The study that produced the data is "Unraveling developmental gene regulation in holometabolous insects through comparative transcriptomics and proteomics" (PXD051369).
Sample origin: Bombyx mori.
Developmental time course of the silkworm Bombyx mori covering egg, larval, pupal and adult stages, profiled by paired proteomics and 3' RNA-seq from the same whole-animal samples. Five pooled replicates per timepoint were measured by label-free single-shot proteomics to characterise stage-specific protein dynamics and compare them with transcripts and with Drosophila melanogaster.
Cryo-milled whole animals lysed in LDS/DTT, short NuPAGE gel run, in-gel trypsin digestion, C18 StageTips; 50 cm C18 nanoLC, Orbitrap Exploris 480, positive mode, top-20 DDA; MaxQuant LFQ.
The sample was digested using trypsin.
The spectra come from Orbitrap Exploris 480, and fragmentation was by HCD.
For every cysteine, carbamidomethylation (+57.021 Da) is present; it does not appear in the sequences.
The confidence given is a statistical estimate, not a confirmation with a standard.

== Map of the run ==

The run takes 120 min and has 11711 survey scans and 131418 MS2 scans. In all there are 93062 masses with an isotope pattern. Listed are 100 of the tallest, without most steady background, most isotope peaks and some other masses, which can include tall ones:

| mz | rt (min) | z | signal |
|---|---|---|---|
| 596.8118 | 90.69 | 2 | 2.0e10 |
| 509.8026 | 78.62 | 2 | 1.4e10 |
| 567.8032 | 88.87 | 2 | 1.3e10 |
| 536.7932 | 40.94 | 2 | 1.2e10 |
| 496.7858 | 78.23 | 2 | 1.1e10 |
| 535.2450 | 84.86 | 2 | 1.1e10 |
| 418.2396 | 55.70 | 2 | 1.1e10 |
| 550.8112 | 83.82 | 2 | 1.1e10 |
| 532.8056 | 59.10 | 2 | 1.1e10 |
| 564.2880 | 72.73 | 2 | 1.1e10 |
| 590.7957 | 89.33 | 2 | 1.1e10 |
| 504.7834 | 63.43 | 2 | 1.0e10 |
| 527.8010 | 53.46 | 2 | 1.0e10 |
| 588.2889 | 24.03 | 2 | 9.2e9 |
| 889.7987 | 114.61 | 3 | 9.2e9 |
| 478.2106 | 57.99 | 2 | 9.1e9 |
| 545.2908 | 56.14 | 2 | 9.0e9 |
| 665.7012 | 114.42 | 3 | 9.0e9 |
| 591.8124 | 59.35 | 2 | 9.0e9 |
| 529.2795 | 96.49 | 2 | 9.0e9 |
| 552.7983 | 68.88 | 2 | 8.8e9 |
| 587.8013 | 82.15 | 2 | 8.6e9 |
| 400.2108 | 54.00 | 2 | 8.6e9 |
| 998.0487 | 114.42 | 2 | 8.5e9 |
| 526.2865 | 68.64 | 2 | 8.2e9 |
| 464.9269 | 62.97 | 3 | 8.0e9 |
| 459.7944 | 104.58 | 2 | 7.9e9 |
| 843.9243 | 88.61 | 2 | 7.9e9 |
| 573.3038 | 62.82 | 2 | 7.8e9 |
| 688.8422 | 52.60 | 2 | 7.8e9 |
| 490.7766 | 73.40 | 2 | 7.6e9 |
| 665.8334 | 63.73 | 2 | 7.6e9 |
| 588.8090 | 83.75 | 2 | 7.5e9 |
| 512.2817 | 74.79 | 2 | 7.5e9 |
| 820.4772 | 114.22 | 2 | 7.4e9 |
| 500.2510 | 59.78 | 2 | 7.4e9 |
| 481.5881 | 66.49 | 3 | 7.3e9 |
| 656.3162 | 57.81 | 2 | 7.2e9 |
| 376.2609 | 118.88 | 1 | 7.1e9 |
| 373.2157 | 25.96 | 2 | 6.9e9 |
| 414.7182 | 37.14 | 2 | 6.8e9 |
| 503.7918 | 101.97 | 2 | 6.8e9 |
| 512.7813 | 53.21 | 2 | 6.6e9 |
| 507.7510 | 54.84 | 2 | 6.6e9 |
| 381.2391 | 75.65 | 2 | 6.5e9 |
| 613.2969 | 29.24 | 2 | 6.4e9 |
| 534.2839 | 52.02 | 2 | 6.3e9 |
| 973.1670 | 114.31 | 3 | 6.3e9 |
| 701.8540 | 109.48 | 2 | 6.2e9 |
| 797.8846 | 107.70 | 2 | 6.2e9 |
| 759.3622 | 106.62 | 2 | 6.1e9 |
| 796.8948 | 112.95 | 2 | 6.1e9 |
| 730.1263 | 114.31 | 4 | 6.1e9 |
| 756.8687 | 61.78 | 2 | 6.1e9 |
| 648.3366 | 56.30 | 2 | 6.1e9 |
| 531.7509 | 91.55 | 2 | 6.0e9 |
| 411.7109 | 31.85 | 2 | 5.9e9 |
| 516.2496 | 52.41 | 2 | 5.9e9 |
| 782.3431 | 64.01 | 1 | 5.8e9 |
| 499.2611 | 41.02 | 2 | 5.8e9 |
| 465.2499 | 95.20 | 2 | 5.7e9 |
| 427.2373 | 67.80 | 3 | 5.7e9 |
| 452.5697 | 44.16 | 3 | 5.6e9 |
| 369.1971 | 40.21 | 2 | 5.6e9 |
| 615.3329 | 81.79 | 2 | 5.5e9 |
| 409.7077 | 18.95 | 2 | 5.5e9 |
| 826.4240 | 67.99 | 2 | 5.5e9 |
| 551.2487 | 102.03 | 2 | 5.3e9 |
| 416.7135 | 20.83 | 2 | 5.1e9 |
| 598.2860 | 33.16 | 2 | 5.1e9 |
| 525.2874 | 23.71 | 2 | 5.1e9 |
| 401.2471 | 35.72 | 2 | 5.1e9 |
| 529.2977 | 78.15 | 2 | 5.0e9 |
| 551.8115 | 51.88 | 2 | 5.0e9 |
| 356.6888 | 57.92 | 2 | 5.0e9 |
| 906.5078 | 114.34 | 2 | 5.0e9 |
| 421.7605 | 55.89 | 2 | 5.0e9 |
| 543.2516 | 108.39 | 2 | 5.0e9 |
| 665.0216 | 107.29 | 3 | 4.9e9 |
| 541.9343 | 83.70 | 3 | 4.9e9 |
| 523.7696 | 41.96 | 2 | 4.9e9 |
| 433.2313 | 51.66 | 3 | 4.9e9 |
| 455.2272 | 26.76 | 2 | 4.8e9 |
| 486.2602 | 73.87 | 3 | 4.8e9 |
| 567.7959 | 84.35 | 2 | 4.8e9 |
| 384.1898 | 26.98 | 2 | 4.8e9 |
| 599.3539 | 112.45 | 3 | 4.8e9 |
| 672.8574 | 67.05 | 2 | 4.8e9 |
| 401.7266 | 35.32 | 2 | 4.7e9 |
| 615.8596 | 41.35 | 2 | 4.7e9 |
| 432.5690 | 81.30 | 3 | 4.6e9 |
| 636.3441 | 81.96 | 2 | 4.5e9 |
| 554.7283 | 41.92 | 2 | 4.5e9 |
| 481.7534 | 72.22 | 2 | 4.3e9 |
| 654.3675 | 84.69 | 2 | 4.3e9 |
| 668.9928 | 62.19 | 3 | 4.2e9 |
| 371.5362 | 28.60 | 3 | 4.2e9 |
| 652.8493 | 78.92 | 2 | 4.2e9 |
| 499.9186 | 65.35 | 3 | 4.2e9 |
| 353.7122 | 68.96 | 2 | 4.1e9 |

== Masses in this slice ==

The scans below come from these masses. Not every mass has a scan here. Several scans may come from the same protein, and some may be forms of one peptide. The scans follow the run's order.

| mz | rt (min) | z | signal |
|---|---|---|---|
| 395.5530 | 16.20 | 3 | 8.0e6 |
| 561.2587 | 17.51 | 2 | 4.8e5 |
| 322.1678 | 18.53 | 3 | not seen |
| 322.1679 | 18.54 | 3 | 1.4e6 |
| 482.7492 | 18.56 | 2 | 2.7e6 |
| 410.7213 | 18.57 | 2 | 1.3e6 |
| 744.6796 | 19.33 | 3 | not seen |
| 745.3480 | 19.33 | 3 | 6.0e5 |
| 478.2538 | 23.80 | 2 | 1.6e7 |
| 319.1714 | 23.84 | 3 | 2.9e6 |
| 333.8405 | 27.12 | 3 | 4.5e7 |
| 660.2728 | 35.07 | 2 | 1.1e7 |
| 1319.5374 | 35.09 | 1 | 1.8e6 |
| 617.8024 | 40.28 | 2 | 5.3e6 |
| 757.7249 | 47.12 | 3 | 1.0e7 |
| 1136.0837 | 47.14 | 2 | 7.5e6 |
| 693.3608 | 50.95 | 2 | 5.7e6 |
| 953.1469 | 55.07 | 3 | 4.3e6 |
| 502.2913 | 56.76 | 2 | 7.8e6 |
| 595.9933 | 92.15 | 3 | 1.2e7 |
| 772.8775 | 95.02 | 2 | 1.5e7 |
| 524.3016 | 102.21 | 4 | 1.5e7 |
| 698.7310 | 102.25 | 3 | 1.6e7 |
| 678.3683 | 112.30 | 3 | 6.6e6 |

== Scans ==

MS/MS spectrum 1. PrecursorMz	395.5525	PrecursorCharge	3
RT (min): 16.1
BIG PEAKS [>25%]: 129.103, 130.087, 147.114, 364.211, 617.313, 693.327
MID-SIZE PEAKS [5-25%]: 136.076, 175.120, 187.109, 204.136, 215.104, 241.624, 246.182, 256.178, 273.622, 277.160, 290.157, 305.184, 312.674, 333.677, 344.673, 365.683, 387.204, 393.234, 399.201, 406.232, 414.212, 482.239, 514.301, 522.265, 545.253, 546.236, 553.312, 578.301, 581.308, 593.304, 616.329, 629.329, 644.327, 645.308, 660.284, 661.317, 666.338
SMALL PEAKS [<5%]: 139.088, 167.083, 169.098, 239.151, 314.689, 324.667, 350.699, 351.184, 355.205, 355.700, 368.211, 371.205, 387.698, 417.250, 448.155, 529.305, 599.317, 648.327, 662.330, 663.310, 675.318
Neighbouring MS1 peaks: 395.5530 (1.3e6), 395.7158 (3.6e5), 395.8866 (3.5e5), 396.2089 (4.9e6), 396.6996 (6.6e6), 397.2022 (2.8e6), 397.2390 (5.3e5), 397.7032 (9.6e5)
Sequences that fit:
- VRHEGSLTTGK | 0.99
Protein: Farnesoic acid O-methyl transferase domain-containing protein (A0A8R2ALF6)
Peak assignments: {"y1-H2O": 129.103, "y1-NH3": 130.087, "y1": 147.114, "y2-NH3": 187.109, "y2": 204.136, "b2-NH3": 239.151, "b2": 256.178, "b5 2+": 290.157, "y3": 305.184, "b6-H2O 2+": 324.667, "b3": 393.234, "y4": 406.232, "b6-H2O": 648.327, "b6": 666.338}

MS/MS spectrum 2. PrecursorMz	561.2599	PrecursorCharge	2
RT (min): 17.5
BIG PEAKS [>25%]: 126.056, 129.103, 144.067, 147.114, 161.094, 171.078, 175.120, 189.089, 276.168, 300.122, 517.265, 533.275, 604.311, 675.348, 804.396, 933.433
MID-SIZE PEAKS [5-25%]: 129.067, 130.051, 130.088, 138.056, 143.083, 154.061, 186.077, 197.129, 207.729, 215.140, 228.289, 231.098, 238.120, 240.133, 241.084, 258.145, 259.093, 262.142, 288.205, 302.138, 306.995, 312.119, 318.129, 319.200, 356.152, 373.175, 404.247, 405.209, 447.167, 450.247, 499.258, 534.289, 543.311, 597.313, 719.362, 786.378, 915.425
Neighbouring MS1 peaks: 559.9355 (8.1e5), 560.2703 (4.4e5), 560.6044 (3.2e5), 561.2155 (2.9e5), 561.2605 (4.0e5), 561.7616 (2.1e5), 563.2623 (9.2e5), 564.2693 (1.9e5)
Sequences that fit:
- STEEAAQETR | 0.99
Protein: glycogenin glucosyltransferase (A0A8R2QW91)
Peak assignments: {"internal-AA": 143.083, "a2": 161.094, "b2-H2O": 171.078, "y1": 175.120, "b2": 189.089, "internal-TE": 231.098, "internal-EE-H2O": 241.084, "internal-EE": 259.093, "y2": 276.168, "b3-H2O": 300.122, "b3": 318.129, "y3": 405.209, "y4": 533.275, "y5": 604.311, "y6": 675.348, "y7-H2O": 786.378, "y7": 804.396, "y8-H2O": 915.425, "y8": 933.433}

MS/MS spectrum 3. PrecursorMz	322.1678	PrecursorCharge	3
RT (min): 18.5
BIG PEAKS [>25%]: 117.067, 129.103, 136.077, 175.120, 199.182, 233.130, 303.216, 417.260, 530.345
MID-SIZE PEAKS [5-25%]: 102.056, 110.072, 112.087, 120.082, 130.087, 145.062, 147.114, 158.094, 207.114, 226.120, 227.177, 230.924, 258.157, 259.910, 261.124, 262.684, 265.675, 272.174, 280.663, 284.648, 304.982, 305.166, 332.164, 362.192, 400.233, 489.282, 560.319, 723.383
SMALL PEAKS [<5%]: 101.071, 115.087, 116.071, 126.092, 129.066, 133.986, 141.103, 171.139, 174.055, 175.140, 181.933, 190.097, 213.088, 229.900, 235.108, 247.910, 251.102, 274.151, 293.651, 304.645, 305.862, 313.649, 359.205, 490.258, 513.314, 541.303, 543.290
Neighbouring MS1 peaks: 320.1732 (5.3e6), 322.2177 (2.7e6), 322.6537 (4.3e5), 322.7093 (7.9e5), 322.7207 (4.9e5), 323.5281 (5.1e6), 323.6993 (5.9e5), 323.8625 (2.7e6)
Sequences that fit:
- GSPYAADKR | 0.99
Protein: Y-box protein (BYB, Q6F6B1)
Peak assignments: {"imm. R-NH3": 112.087, "a2": 117.067, "imm. Y": 136.077, "b2": 145.062, "y1-NH3": 158.094, "y1": 175.120, "y7 3+": 274.151, "y5 2+": 280.663, "y2": 303.216, "internal-PYA": 332.164, "y6 2+": 362.192, "y3-H2O": 400.233, "y4": 489.282, "y5-NH3": 543.290, "y5": 560.319, "y6": 723.383}

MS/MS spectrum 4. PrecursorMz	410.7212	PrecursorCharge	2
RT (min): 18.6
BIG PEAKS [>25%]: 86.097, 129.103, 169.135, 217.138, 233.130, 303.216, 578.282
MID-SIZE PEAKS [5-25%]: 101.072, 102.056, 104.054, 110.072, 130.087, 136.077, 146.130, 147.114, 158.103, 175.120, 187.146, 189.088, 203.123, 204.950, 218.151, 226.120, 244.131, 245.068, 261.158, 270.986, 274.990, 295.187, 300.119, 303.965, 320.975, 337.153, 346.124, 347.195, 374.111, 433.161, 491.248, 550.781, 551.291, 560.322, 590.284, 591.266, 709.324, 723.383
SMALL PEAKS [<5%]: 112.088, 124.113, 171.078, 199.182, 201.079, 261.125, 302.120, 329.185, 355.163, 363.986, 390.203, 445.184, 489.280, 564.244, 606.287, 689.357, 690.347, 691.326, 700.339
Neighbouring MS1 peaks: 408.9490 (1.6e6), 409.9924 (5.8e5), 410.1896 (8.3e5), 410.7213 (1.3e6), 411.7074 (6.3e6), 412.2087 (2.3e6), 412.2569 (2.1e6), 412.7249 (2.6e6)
Relative to scan 3, the neutral mass is about 144.05 Da lighter. The peaks in common include scan 3's y1, y2, y4, y5 and y6.
Sequences that fit:
- PYAADKR | 0.98
Protein: Y-box protein (BYB, Q6F6B1)
Peak assignments: {"imm. R-NH3": 112.088, "imm. Y": 136.077, "y1": 175.120, "a2": 233.130, "b2": 261.125, "y2": 303.216, "y4": 489.280, "y5": 560.322, "y6": 723.383}

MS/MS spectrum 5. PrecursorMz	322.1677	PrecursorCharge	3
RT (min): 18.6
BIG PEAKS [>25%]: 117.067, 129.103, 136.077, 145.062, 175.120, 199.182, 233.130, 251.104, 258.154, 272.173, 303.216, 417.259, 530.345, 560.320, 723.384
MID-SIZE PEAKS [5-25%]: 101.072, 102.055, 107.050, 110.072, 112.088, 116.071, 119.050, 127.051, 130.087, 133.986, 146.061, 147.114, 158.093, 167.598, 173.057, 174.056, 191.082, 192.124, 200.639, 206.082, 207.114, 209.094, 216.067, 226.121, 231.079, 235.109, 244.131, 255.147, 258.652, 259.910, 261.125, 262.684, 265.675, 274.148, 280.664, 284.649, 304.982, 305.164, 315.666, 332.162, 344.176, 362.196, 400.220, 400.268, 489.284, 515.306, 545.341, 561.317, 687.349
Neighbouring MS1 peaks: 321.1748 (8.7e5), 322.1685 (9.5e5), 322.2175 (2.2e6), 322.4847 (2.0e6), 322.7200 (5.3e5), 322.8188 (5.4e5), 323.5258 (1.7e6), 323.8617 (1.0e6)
Same precursor as scan 3 and at about the same time. Shared peaks include that scan's b2, y1, y2, y4, y5, y5 2+, y6 and y6 2+.
Sequences that fit:
- GSPYAADKR | 0.99
Protein: Y-box protein (BYB, Q6F6B1)
Peak assignments: {"imm. R-NH3": 112.088, "a2": 117.067, "b2-H2O": 127.051, "imm. Y": 136.077, "b2": 145.062, "y1-NH3": 158.093, "y1": 175.120, "y5 2+": 280.664, "y2": 303.216, "internal-PYA": 332.162, "y6 2+": 362.196, "y4": 489.284, "y5": 560.320, "y6": 723.384}

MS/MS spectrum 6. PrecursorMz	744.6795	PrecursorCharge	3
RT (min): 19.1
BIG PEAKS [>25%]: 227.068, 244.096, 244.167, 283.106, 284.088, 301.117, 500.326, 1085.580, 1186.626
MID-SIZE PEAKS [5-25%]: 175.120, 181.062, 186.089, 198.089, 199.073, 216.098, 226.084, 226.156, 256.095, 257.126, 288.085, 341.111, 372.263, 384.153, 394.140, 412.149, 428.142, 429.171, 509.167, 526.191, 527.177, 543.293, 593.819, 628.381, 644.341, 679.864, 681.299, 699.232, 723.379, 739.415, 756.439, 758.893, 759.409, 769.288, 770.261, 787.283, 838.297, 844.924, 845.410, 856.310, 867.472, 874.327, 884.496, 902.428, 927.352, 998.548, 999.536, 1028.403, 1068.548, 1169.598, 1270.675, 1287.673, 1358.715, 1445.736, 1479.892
Sequences that fit:
- QN(deam)GQDGDASATTSNQQQGAKPK | 0.99
Protein: Y-box protein (BYB, Q6F6B1)
Peak assignments: {"internal-GQ": 186.089, "a2": 216.098, "b2-H2O": 226.084, "y2-H2O": 226.156, "b2-NH3": 227.068, "b2": 244.096, "y2": 244.167, "internal-QQ": 257.126, "b3-H2O": 283.106, "b3-NH3": 284.088, "internal-DGD": 288.085, "b3": 301.117, "y3": 372.263, "b4-NH3": 412.149, "b4": 429.171, "y5": 500.326, "b5-H2O": 526.191, "b5-NH3": 527.177, "y10 2+": 543.293, "y11 2+": 593.819, "y6": 628.381, "y12 2+": 644.341, "y13 2+": 679.864, "b7-NH3": 699.232, "y14 2+": 723.379, "y7-NH3": 739.415, "y7": 756.439, "y15 2+": 758.893, "b8-H2O": 769.288, "b8-NH3": 770.261, "b8": 787.283, "y17 2+": 844.924, "b9-H2O": 856.310, "y8-NH3": 867.472, "b9": 874.327, "y8": 884.496, "y18 2+": 902.428, "b10-H2O": 927.352, "y9": 998.548, "b11-H2O": 1028.403, "y10-NH3": 1068.548, "y10": 1085.580, "y11-NH3": 1169.598, "y11": 1186.626, "y12": 1287.673, "y13": 1358.715, "y14": 1445.736}

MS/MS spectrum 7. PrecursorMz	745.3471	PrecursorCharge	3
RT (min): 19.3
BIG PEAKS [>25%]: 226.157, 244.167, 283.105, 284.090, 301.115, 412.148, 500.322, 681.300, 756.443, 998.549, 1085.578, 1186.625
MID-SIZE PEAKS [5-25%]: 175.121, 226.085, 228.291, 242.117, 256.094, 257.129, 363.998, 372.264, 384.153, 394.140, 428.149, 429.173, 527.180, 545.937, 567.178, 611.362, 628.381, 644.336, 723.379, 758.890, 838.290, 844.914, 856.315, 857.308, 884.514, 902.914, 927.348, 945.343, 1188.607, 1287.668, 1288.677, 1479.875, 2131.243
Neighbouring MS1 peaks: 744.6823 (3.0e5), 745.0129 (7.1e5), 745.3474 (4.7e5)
Sequences that fit:
- QN(deam)GQDGDASATTSNQQQGAKPK via the M+2 peak | 0.90
Protein: Y-box protein (BYB, Q6F6B1)
Peak assignments: {"b2-H2O": 226.085, "y2-H2O": 226.157, "y2": 244.167, "b3-H2O": 283.105, "b3-NH3": 284.090, "b3": 301.115, "y3": 372.264, "b4-NH3": 412.148, "b4": 429.173, "y5": 500.322, "b5-NH3": 527.180, "y6-NH3": 611.362, "y6": 628.381, "y12 2+": 644.336, "y14 2+": 723.379, "y7": 756.443, "y15 2+": 758.890, "y17 2+": 844.914, "b9-H2O": 856.315, "b9-NH3": 857.308, "y8": 884.514, "b10-H2O": 927.348, "b10": 945.343, "y9": 998.549, "y10": 1085.578, "y11": 1186.625, "y12": 1287.668, "y12 iso1": 1288.677}

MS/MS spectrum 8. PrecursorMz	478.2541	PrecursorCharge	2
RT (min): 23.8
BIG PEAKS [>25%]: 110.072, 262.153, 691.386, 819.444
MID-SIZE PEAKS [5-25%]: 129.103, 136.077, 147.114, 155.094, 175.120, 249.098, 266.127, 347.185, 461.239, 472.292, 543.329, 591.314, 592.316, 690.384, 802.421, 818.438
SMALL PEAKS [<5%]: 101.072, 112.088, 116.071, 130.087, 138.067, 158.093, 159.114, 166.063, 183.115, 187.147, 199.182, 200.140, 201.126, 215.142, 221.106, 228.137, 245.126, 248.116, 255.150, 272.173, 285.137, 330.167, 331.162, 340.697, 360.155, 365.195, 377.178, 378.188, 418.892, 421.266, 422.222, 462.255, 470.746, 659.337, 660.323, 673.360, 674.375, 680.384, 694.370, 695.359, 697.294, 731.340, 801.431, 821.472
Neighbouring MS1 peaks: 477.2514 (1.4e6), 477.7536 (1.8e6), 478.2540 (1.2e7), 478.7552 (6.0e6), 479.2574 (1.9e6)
Sequences that fit:
- HQVTIDSR | 0.99
Protein: glycogenin glucosyltransferase (A0A8R2QW91)
Peak assignments: {"imm. Q": 101.072, "imm. H": 110.072, "imm. R-NH3": 112.088, "y1-NH3": 158.093, "y1": 175.120, "internal-VT-H2O": 183.115, "internal-TI-CO": 187.147, "internal-QV-CO": 200.140, "internal-VT": 201.126, "internal-TI": 215.142, "internal-QV": 228.137, "y2-NH3": 245.126, "b2-H2O": 248.116, "b2-NH3": 249.098, "y2": 262.153, "b2": 266.127, "internal-TID": 330.167, "b3-H2O": 347.185, "y3-NH3": 360.155, "b3": 365.195, "y3": 377.178, "y5": 591.314, "y6-NH3": 673.360, "y6": 690.384, "y7": 818.438}

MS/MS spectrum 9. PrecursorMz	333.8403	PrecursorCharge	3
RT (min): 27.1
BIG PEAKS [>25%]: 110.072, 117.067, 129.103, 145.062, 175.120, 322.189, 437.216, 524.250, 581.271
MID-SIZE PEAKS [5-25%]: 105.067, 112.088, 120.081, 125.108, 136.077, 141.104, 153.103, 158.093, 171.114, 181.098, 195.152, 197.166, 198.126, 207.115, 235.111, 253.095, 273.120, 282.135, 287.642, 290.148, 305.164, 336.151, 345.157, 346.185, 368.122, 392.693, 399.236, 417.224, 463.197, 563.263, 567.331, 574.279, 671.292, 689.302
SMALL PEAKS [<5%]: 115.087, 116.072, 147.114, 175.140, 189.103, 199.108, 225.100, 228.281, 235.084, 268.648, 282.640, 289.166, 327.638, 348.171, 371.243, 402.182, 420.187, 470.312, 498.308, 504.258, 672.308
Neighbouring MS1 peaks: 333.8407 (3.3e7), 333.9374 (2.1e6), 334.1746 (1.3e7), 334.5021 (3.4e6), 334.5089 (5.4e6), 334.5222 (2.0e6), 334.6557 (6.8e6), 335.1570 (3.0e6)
Sequences that fit:
- RGGGPGPMNR via the M+1 peak | 0.95
Protein: Y-box protein (BYB, Q6F6B1)
Peak assignments: {"imm. R-NH3": 112.088, "b3 2+": 136.077, "y1-NH3": 158.093, "y1": 175.120, "y5 2+": 287.642, "y2": 289.166, "b7 2+": 290.148, "y5": 574.279}

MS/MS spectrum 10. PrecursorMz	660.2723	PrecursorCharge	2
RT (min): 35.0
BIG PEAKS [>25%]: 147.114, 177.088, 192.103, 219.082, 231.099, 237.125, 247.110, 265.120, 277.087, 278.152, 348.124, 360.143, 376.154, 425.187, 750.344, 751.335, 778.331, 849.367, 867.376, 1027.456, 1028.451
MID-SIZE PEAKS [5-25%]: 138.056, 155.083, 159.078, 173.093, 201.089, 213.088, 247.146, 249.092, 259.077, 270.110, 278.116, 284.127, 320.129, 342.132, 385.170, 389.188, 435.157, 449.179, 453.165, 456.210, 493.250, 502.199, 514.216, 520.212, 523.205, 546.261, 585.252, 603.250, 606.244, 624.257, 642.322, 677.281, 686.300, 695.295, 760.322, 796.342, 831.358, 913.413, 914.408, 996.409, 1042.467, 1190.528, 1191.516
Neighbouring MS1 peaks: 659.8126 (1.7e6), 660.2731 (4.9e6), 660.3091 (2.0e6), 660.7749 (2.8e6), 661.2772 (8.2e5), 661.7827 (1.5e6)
Sequences that fit:
- YTEETATAM(ox)EAS | 0.99
Protein: Ribosomal protein L26 (RpL26, Q5UAR3)
Peak assignments: {"y2-H2O": 159.078, "y2": 177.088, "a2": 237.125, "b2-H2O": 247.110, "b2": 265.120, "internal-TAM(ox)": 320.129, "internal-TEE-H2O": 342.132, "internal-AM(ox)E": 348.124, "internal-TEE": 360.143, "b3-H2O": 376.154, "y4-H2O": 435.157, "y4": 453.165, "b4": 523.205, "b5-H2O": 606.244, "b5": 624.257, "b6-H2O": 677.281, "b6": 695.295, "b7-H2O": 778.331, "b7": 796.342, "b8-H2O": 849.367, "b8": 867.376, "b9-H2O": 996.409}
Further peaks fit a co-eluting peptide: KYNYGAETNMK/2 at m/z 659.81, with y1 147.114, y2 278.152, y4 493.250, y8 913.413, y9 1027.456, y10 1190.528

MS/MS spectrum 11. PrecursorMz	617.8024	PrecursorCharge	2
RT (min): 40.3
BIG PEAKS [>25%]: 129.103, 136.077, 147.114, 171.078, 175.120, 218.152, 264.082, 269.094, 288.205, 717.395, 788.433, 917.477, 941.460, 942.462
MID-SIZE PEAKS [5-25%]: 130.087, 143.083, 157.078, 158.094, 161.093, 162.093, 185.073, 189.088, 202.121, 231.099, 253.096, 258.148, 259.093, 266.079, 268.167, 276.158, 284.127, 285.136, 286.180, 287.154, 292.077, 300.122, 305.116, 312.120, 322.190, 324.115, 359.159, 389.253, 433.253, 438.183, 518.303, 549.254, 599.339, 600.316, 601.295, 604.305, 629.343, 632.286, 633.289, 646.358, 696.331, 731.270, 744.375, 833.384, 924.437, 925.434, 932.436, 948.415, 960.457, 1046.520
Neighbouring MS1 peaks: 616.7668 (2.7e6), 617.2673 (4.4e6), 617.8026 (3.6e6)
Against scan 2, this peptide measures about 113.09 Da heavier. Recurring here: that scan's b2. Moved by the same mass: scan 2's y1 to 288.205 (y2 here), y2 to 389.253 (y3 here), y3 to 518.303 (y4 here), y4 to 646.358 (y5 here), y5 to 717.395 (y6 here).
Sequences that fit:
- STEEAAQETRL | 0.99
Protein: glycogenin glucosyltransferase (A0A8R2QW91)
Peak assignments: {"a2": 161.093, "b2-H2O": 171.078, "b2": 189.088, "y2": 288.205, "b3-H2O": 300.122, "internal-QET": 359.159, "y3": 389.253, "y4": 518.303, "y5": 646.358, "y6": 717.395, "y7": 788.433, "y8": 917.477, "y9": 1046.520}

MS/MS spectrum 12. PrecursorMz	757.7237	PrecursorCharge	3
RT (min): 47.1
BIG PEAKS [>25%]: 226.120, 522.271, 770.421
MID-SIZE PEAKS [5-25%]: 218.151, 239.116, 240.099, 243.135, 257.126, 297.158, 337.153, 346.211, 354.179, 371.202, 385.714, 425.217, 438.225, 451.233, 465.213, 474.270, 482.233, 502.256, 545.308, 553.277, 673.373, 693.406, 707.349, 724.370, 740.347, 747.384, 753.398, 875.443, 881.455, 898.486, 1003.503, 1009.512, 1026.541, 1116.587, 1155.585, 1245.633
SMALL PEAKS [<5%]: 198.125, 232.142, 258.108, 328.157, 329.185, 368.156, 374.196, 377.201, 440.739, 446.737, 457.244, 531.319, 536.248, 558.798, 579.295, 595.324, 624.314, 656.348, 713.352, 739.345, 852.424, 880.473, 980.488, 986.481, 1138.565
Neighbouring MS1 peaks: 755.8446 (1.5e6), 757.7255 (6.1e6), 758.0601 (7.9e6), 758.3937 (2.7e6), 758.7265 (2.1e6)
Sequences that fit:
- APQPQPQQQLEQQPQAQQAK | 0.95
Protein: Y-box protein (BYB, Q6F6B1)
Peak assignments: {"internal-PQ-CO": 198.125, "y2": 218.151, "internal-PQ": 226.120, "internal-EQ-H2O": 240.099, "internal-LE": 243.135, "internal-QQ": 257.126, "internal-EQ": 258.108, "b3": 297.158, "y3-NH3": 329.185, "y3": 346.211, "internal-QPQ": 354.179, "y7-NH3 2+": 377.201, "y7 2+": 385.714, "internal-QPQA": 425.217, "internal-PQPQ": 451.233, "y4-NH3": 457.244, "y4": 474.270, "b5": 522.271, "y5": 545.308, "internal-PQAQQ": 553.277, "internal-PQPQQ": 579.295, "internal-PQQQL": 595.324, "internal-PQAQQA": 624.314, "y6": 673.373, "internal-PQPQQQ": 707.349, "internal-PQQQLE": 724.370, "b7": 747.384, "y7-NH3": 753.398, "y7": 770.421, "b8": 875.443, "y8-NH3": 881.455, "y8": 898.486, "b9-NH3": 986.481, "b9": 1003.503, "y9-NH3": 1009.512, "y9": 1026.541, "b10": 1116.587, "y10-NH3": 1138.565, "y10": 1155.585, "b11": 1245.633}

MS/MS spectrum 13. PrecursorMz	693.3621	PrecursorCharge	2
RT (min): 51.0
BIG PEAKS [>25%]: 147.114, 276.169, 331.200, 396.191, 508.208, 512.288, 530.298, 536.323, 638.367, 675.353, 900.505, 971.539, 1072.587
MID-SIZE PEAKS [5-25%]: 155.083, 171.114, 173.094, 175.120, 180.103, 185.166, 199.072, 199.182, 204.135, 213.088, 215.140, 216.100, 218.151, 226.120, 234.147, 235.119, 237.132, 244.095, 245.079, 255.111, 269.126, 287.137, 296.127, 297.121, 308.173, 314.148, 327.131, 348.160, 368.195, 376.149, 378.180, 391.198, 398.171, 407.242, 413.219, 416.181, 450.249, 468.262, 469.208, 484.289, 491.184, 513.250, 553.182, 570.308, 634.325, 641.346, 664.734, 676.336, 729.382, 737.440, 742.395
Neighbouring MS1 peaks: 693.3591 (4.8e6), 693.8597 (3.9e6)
Sequences that fit:
- ANGATAYVGIHPSK | 0.90
Protein: Ribosomal protein L26 (RpL26, Q5UAR3)
Peak assignments: {"y1": 147.114, "y2": 234.147, "b4-NH3": 297.121, "internal-GIH": 308.173, "b4": 314.148, "y3": 331.200, "internal-AYVG": 391.198, "b5-NH3": 398.171, "internal-VGIH": 407.242, "y4-H2O": 450.249, "y4": 468.262, "b6-NH3": 469.208, "y6": 638.367, "y7": 737.440, "y8": 900.505, "y9": 971.539, "y10": 1072.587}

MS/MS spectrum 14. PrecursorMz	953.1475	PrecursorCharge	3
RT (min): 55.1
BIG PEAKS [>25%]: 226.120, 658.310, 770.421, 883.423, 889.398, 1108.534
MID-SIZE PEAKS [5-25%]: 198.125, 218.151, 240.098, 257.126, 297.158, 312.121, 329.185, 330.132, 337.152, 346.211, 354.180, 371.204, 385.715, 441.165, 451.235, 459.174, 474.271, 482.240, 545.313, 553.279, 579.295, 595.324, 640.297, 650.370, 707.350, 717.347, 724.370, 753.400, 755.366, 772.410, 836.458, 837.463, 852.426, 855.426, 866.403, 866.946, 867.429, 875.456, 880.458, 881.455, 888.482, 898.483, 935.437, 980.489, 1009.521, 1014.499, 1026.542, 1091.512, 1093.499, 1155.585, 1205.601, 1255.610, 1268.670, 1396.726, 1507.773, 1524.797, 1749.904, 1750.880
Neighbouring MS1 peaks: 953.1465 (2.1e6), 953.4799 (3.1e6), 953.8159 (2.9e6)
Against scan 12, this peptide measures about 586.27 Da heavier. Shared peaks include scan 12's y3, y4, y5, y7, y7 2+, y8, y9 and y10. Moved by the same mass: scan 12's b3 to 883.423 (b8 here), b5 to 1108.534 (b10 here).
Sequences that fit:
- (ac)-ADTEKAPQPQPQQQLEQQPQAQQAK | 0.99
Protein: Y-box protein (BYB, Q6F6B1)
Peak assignments: {"internal-PQ-CO": 198.125, "y2": 218.151, "internal-PQ": 226.120, "internal-QQ": 257.126, "internal-APQ": 297.158, "b3-H2O": 312.121, "y3-NH3": 329.185, "b3": 330.132, "y3": 346.211, "internal-QPQ": 354.180, "y7 2+": 385.715, "b4-H2O": 441.165, "internal-PQPQ": 451.235, "b4": 459.174, "y4": 474.271, "internal-QPQQ": 482.240, "y5": 545.313, "internal-PQAQQ": 553.279, "internal-PQPQQ": 579.295, "internal-PQQQL": 595.324, "b6-H2O": 640.297, "b6": 658.310, "internal-PQPQQQ": 707.350, "internal-PQQQLE": 724.370, "y7-NH3": 753.400, "b7": 755.366, "y7": 770.421, "a8": 855.426, "b8-NH3": 866.403, "y15-NH3 2+": 866.946, "y15 2+": 875.456, "y8-NH3": 881.455, "b8": 883.423, "y8": 898.483, "b17 2+": 980.489, "y9-NH3": 1009.521, "y9": 1026.542, "b10-NH3": 1091.512, "b10": 1108.534, "y10": 1155.585, "b11": 1205.601, "y11": 1268.670, "y12": 1396.726, "y13-NH3": 1507.773, "y13": 1524.797, "y15": 1749.904}

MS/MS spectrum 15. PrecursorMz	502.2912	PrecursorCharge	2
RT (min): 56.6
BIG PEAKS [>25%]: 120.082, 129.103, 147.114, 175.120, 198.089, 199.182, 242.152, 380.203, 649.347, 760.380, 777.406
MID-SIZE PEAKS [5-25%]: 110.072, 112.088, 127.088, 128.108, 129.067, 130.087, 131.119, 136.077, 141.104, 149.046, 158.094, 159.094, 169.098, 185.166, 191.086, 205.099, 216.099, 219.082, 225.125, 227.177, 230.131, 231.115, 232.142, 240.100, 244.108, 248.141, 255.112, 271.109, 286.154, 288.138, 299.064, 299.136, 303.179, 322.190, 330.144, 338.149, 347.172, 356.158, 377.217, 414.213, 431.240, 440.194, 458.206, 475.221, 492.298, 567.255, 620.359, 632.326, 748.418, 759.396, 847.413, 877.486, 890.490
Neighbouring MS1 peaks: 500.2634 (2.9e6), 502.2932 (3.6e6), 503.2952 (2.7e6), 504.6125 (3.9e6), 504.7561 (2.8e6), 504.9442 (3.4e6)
Sequences that fit:
- LIQFAQQR | 0.99
Protein: glycogenin glucosyltransferase (A0A8R2QW91)
Peak assignments: {"imm. R-NH3": 112.088, "imm. F": 120.082, "y1-NH3": 158.094, "y1": 175.120, "a2": 199.182, "b2": 227.177, "internal-IQ": 242.152, "y2-NH3": 286.154, "y2": 303.179, "internal-QFA": 347.172, "y3-NH3": 414.213, "y3": 431.240, "y5-NH3": 632.326, "y5": 649.347, "y6-NH3": 760.380, "y6": 777.406, "y7": 890.490}

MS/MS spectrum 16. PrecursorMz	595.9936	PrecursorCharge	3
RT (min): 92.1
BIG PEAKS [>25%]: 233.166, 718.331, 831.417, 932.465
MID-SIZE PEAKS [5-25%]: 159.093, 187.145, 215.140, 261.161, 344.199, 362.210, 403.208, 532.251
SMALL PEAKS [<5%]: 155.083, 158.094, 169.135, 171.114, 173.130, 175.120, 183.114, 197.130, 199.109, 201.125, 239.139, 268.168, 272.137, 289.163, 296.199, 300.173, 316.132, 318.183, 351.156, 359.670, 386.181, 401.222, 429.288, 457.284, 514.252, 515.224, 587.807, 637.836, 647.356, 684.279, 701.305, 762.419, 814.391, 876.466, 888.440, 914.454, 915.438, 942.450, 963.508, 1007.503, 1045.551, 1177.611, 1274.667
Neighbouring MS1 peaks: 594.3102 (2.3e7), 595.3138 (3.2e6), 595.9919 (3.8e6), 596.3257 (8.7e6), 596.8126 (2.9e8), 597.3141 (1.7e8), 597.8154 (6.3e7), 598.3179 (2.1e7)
Sequences that fit:
- VTIPTPGIMNPNEFKK | 0.90
Protein: Farnesoic acid O-methyl transferase domain-containing protein (A0A8R2ALF6)
Peak assignments: {"a2": 173.130, "b2-H2O": 183.114, "b2": 201.125, "b3-H2O": 296.199, "y11 2+": 637.836, "y5-H2O": 647.356, "y6": 762.419, "y7": 876.466, "y8": 1007.503, "y10": 1177.611, "y11": 1274.667}
Further peaks fit a co-eluting peptide: FITLWENNR/2 at m/z 596.81, with y1 175.120, b2 261.161, y2 289.163, b3 362.210, y3 403.208, y4 532.251, y5 718.331, y6 831.417, y7 932.465, y8 1045.551

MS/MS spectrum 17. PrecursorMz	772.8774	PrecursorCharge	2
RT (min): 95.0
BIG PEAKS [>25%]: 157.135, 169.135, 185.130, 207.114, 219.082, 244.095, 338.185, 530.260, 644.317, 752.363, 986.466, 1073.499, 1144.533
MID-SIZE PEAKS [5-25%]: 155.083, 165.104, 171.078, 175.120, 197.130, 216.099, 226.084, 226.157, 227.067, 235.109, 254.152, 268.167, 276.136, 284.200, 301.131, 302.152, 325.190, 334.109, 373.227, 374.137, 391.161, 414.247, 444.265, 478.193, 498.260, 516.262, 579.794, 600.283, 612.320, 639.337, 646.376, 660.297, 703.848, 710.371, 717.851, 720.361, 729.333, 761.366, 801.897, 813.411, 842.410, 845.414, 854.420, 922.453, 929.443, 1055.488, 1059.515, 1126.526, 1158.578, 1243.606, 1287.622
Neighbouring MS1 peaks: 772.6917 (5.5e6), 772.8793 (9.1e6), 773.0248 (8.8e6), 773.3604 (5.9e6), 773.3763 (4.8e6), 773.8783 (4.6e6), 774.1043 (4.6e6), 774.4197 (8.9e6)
Sequences that fit:
- FGPVASGSLEFDYR | 0.99
Protein: Farnesoic acid O-methyl transferase domain-containing protein (A0A8R2ALF6)
Peak assignments: {"y1": 175.120, "internal-ASG": 216.099, "internal-GPV": 254.152, "internal-PVA": 268.167, "b3": 302.152, "internal-GPVA": 325.190, "y2": 338.185, "y4": 600.283, "y5": 729.333, "y6": 842.410, "y7": 929.443, "y8": 986.466, "y9-H2O": 1055.488, "y9": 1073.499, "y10-H2O": 1126.526, "y10": 1144.533, "y11": 1243.606}

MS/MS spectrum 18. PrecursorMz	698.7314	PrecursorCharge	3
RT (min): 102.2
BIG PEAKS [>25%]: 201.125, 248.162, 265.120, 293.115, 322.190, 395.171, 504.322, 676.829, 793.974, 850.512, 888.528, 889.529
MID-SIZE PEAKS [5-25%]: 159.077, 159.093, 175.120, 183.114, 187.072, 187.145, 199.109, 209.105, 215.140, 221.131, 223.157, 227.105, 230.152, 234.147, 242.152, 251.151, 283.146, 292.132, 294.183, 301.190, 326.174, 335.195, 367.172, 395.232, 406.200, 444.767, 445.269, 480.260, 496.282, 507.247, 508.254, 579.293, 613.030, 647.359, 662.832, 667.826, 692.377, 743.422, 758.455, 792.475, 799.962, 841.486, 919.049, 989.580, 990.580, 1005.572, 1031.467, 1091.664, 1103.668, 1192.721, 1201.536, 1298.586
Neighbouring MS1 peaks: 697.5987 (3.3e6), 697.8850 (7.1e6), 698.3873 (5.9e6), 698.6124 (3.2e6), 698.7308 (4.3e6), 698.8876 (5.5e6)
Sequences that fit:
- DAAHLALLQRPELGITFTK | 0.99
Protein: glycogenin glucosyltransferase (A0A8R2QW91)
Peak assignments: {"a2": 159.077, "b2": 187.072, "y2-H2O": 230.152, "y2": 248.162, "internal-AHL": 322.190, "b4": 395.171, "y3": 395.232, "a5": 480.260, "y4": 496.282, "b5": 508.254, "b6": 579.293, "y16 3+": 613.030, "b7": 692.377, "b14 2+": 743.422, "y13 2+": 758.455, "y14 2+": 793.974, "b15 2+": 799.962, "b16-H2O 2+": 841.486, "y15 2+": 850.512, "y16 2+": 919.049, "y9": 1005.572}

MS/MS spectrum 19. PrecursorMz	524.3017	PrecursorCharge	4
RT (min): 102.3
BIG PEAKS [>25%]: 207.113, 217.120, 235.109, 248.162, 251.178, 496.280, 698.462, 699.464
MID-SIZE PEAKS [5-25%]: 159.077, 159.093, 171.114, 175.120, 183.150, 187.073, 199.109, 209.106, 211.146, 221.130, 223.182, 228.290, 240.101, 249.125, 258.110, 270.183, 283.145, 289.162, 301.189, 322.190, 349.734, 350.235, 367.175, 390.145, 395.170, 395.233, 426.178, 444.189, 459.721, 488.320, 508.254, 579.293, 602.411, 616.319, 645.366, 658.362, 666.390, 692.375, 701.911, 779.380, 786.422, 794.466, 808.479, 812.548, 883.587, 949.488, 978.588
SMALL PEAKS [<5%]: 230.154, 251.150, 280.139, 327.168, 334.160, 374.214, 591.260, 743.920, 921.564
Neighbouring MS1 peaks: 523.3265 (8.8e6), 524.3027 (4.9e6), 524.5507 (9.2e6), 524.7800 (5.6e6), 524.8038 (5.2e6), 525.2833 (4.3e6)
The same neutral mass as scan 18, in a different charge state and at about the same time. Shared peaks include scan 18's b2, b4, b5, b6, b7, y2, y3 and y4.
Sequences that fit:
- DAAHLALLQRPELGITFTK | 0.99
Protein: glycogenin glucosyltransferase (A0A8R2QW91)
Peak assignments: {"a2": 159.077, "b2": 187.073, "y2-H2O": 230.154, "b3-H2O": 240.101, "y2": 248.162, "b3": 258.110, "internal-AHL": 322.190, "a4": 367.175, "b4": 395.170, "y3": 395.233, "y4": 496.280, "b5": 508.254, "b6": 579.293, "y11 2+": 645.366, "b12 2+": 658.362, "y6": 666.390, "b7": 692.375, "y12 2+": 701.911}

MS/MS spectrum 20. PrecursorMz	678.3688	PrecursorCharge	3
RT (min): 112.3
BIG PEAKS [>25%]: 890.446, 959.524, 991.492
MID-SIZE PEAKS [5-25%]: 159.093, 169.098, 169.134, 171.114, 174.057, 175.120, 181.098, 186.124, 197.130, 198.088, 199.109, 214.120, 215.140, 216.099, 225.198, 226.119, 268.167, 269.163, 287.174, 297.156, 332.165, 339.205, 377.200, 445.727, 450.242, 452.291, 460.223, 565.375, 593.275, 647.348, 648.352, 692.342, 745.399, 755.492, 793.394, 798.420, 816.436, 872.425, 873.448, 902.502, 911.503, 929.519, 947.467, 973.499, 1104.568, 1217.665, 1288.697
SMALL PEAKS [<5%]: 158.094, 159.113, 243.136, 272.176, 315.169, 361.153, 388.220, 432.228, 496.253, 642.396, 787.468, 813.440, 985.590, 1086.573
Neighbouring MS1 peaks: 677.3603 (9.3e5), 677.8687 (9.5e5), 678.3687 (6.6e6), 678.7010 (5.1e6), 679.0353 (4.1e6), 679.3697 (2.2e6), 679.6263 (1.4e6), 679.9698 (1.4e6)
Sequences that fit:
- AGSVYPAVALITPTVSEAMR | 0.99
Protein: glycogenin glucosyltransferase (A0A8R2QW91)
Peak assignments: {"y1-NH3": 158.094, "internal-PA": 169.098, "internal-AV": 171.114, "y1": 175.120, "internal-TP-H2O": 181.098, "internal-IT-H2O": 197.130, "b3-H2O": 198.088, "internal-TP": 199.109, "internal-IT": 215.140, "b3": 216.099, "internal-PAV": 268.167, "a4": 287.174, "b4-H2O": 297.156, "b4": 315.169, "internal-YPA": 332.165, "internal-PAVA": 339.205, "y3": 377.200, "y8 2+": 445.727, "internal-PAVAL": 452.291, "b5-H2O": 460.223, "y9 2+": 496.253, "internal-PAVALI": 565.375, "y5": 593.275, "y6": 692.342, "b8": 745.399, "y7": 793.394, "b9-H2O": 798.420, "b9": 816.436, "y8-H2O": 872.425, "y8": 890.446, "b10-H2O": 911.503, "b10": 929.519, "y9-H2O": 973.499, "y9": 991.492, "y10-H2O": 1086.573, "y10": 1104.568, "y11": 1217.665, "y12": 1288.697}

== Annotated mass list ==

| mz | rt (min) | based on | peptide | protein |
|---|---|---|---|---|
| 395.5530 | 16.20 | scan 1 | VRHEGSLTTGK | Farnesoic acid O-methyl transferase domain-containing protein (A0A8R2ALF6) |
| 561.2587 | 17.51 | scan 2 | STEEAAQETR | glycogenin glucosyltransferase (A0A8R2QW91) |
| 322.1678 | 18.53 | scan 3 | GSPYAADKR | BYB |
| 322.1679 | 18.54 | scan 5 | GSPYAADKR | BYB |
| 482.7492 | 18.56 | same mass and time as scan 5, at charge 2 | GSPYAADKR | BYB |
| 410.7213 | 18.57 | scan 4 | PYAADKR | BYB |
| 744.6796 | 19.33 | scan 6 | QN(deam)GQDGDASATTSNQQQGAKPK | BYB |
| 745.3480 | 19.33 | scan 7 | QN(deam)GQDGDASATTSNQQQGAKPK via the M+2 peak | BYB |
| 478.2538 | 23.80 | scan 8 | HQVTIDSR | glycogenin glucosyltransferase (A0A8R2QW91) |
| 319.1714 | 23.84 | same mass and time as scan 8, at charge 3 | HQVTIDSR | glycogenin glucosyltransferase (A0A8R2QW91) |
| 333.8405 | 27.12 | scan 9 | RGGGPGPMNR via the M+1 peak | BYB |
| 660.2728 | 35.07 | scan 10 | YTEETATAM(ox)EAS | RpL26 |
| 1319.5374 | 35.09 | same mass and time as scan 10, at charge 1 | YTEETATAM(ox)EAS | RpL26 |
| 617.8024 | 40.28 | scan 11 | STEEAAQETRL | glycogenin glucosyltransferase (A0A8R2QW91) |
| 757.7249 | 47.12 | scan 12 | APQPQPQQQLEQQPQAQQAK | BYB |
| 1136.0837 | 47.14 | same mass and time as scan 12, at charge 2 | APQPQPQQQLEQQPQAQQAK | BYB |
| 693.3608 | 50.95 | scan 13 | ANGATAYVGIHPSK | RpL26 |
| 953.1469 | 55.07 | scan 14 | (ac)-ADTEKAPQPQPQQQLEQQPQAQQAK | BYB |
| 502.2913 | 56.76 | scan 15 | LIQFAQQR | glycogenin glucosyltransferase (A0A8R2QW91) |
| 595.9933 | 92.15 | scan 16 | VTIPTPGIMNPNEFKK | Farnesoic acid O-methyl transferase domain-containing protein (A0A8R2ALF6) |
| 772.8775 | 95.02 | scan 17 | FGPVASGSLEFDYR | Farnesoic acid O-methyl transferase domain-containing protein (A0A8R2ALF6) |
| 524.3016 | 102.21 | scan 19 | DAAHLALLQRPELGITFTK | glycogenin glucosyltransferase (A0A8R2QW91) |
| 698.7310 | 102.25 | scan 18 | DAAHLALLQRPELGITFTK | glycogenin glucosyltransferase (A0A8R2QW91) |
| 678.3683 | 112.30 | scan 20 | AGSVYPAVALITPTVSEAMR | glycogenin glucosyltransferase (A0A8R2QW91) |

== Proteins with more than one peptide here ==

- Scans 1, 16 and 17: 3 peptides of Farnesoic acid O-methyl transferase domain-containing protein (A0A8R2ALF6). These scans cover residues 154-167, 211-226 and 421-431 of its 458 residues.
- Scans 2, 8, 11, 15, 18, 19 and 20: 6 peptides of glycogenin glucosyltransferase (A0A8R2QW91). These scans cover residues 29-48, 68-86, 149-156, 638-645 and 1127-1137 of its 1137 residues.
- Scans 3, 4, 5, 6, 7, 9, 12 and 14: 6 peptides of Y-box protein (BYB, Q6F6B1). These scans cover residues 2-26, 114-122, 187-196 and 220-241 of its 259 residues.
- Scans 10 and 13: 2 peptides of Ribosomal protein L26 (RpL26, Q5UAR3). These scans cover residues 90-103 and 137-148 of its 148 residues.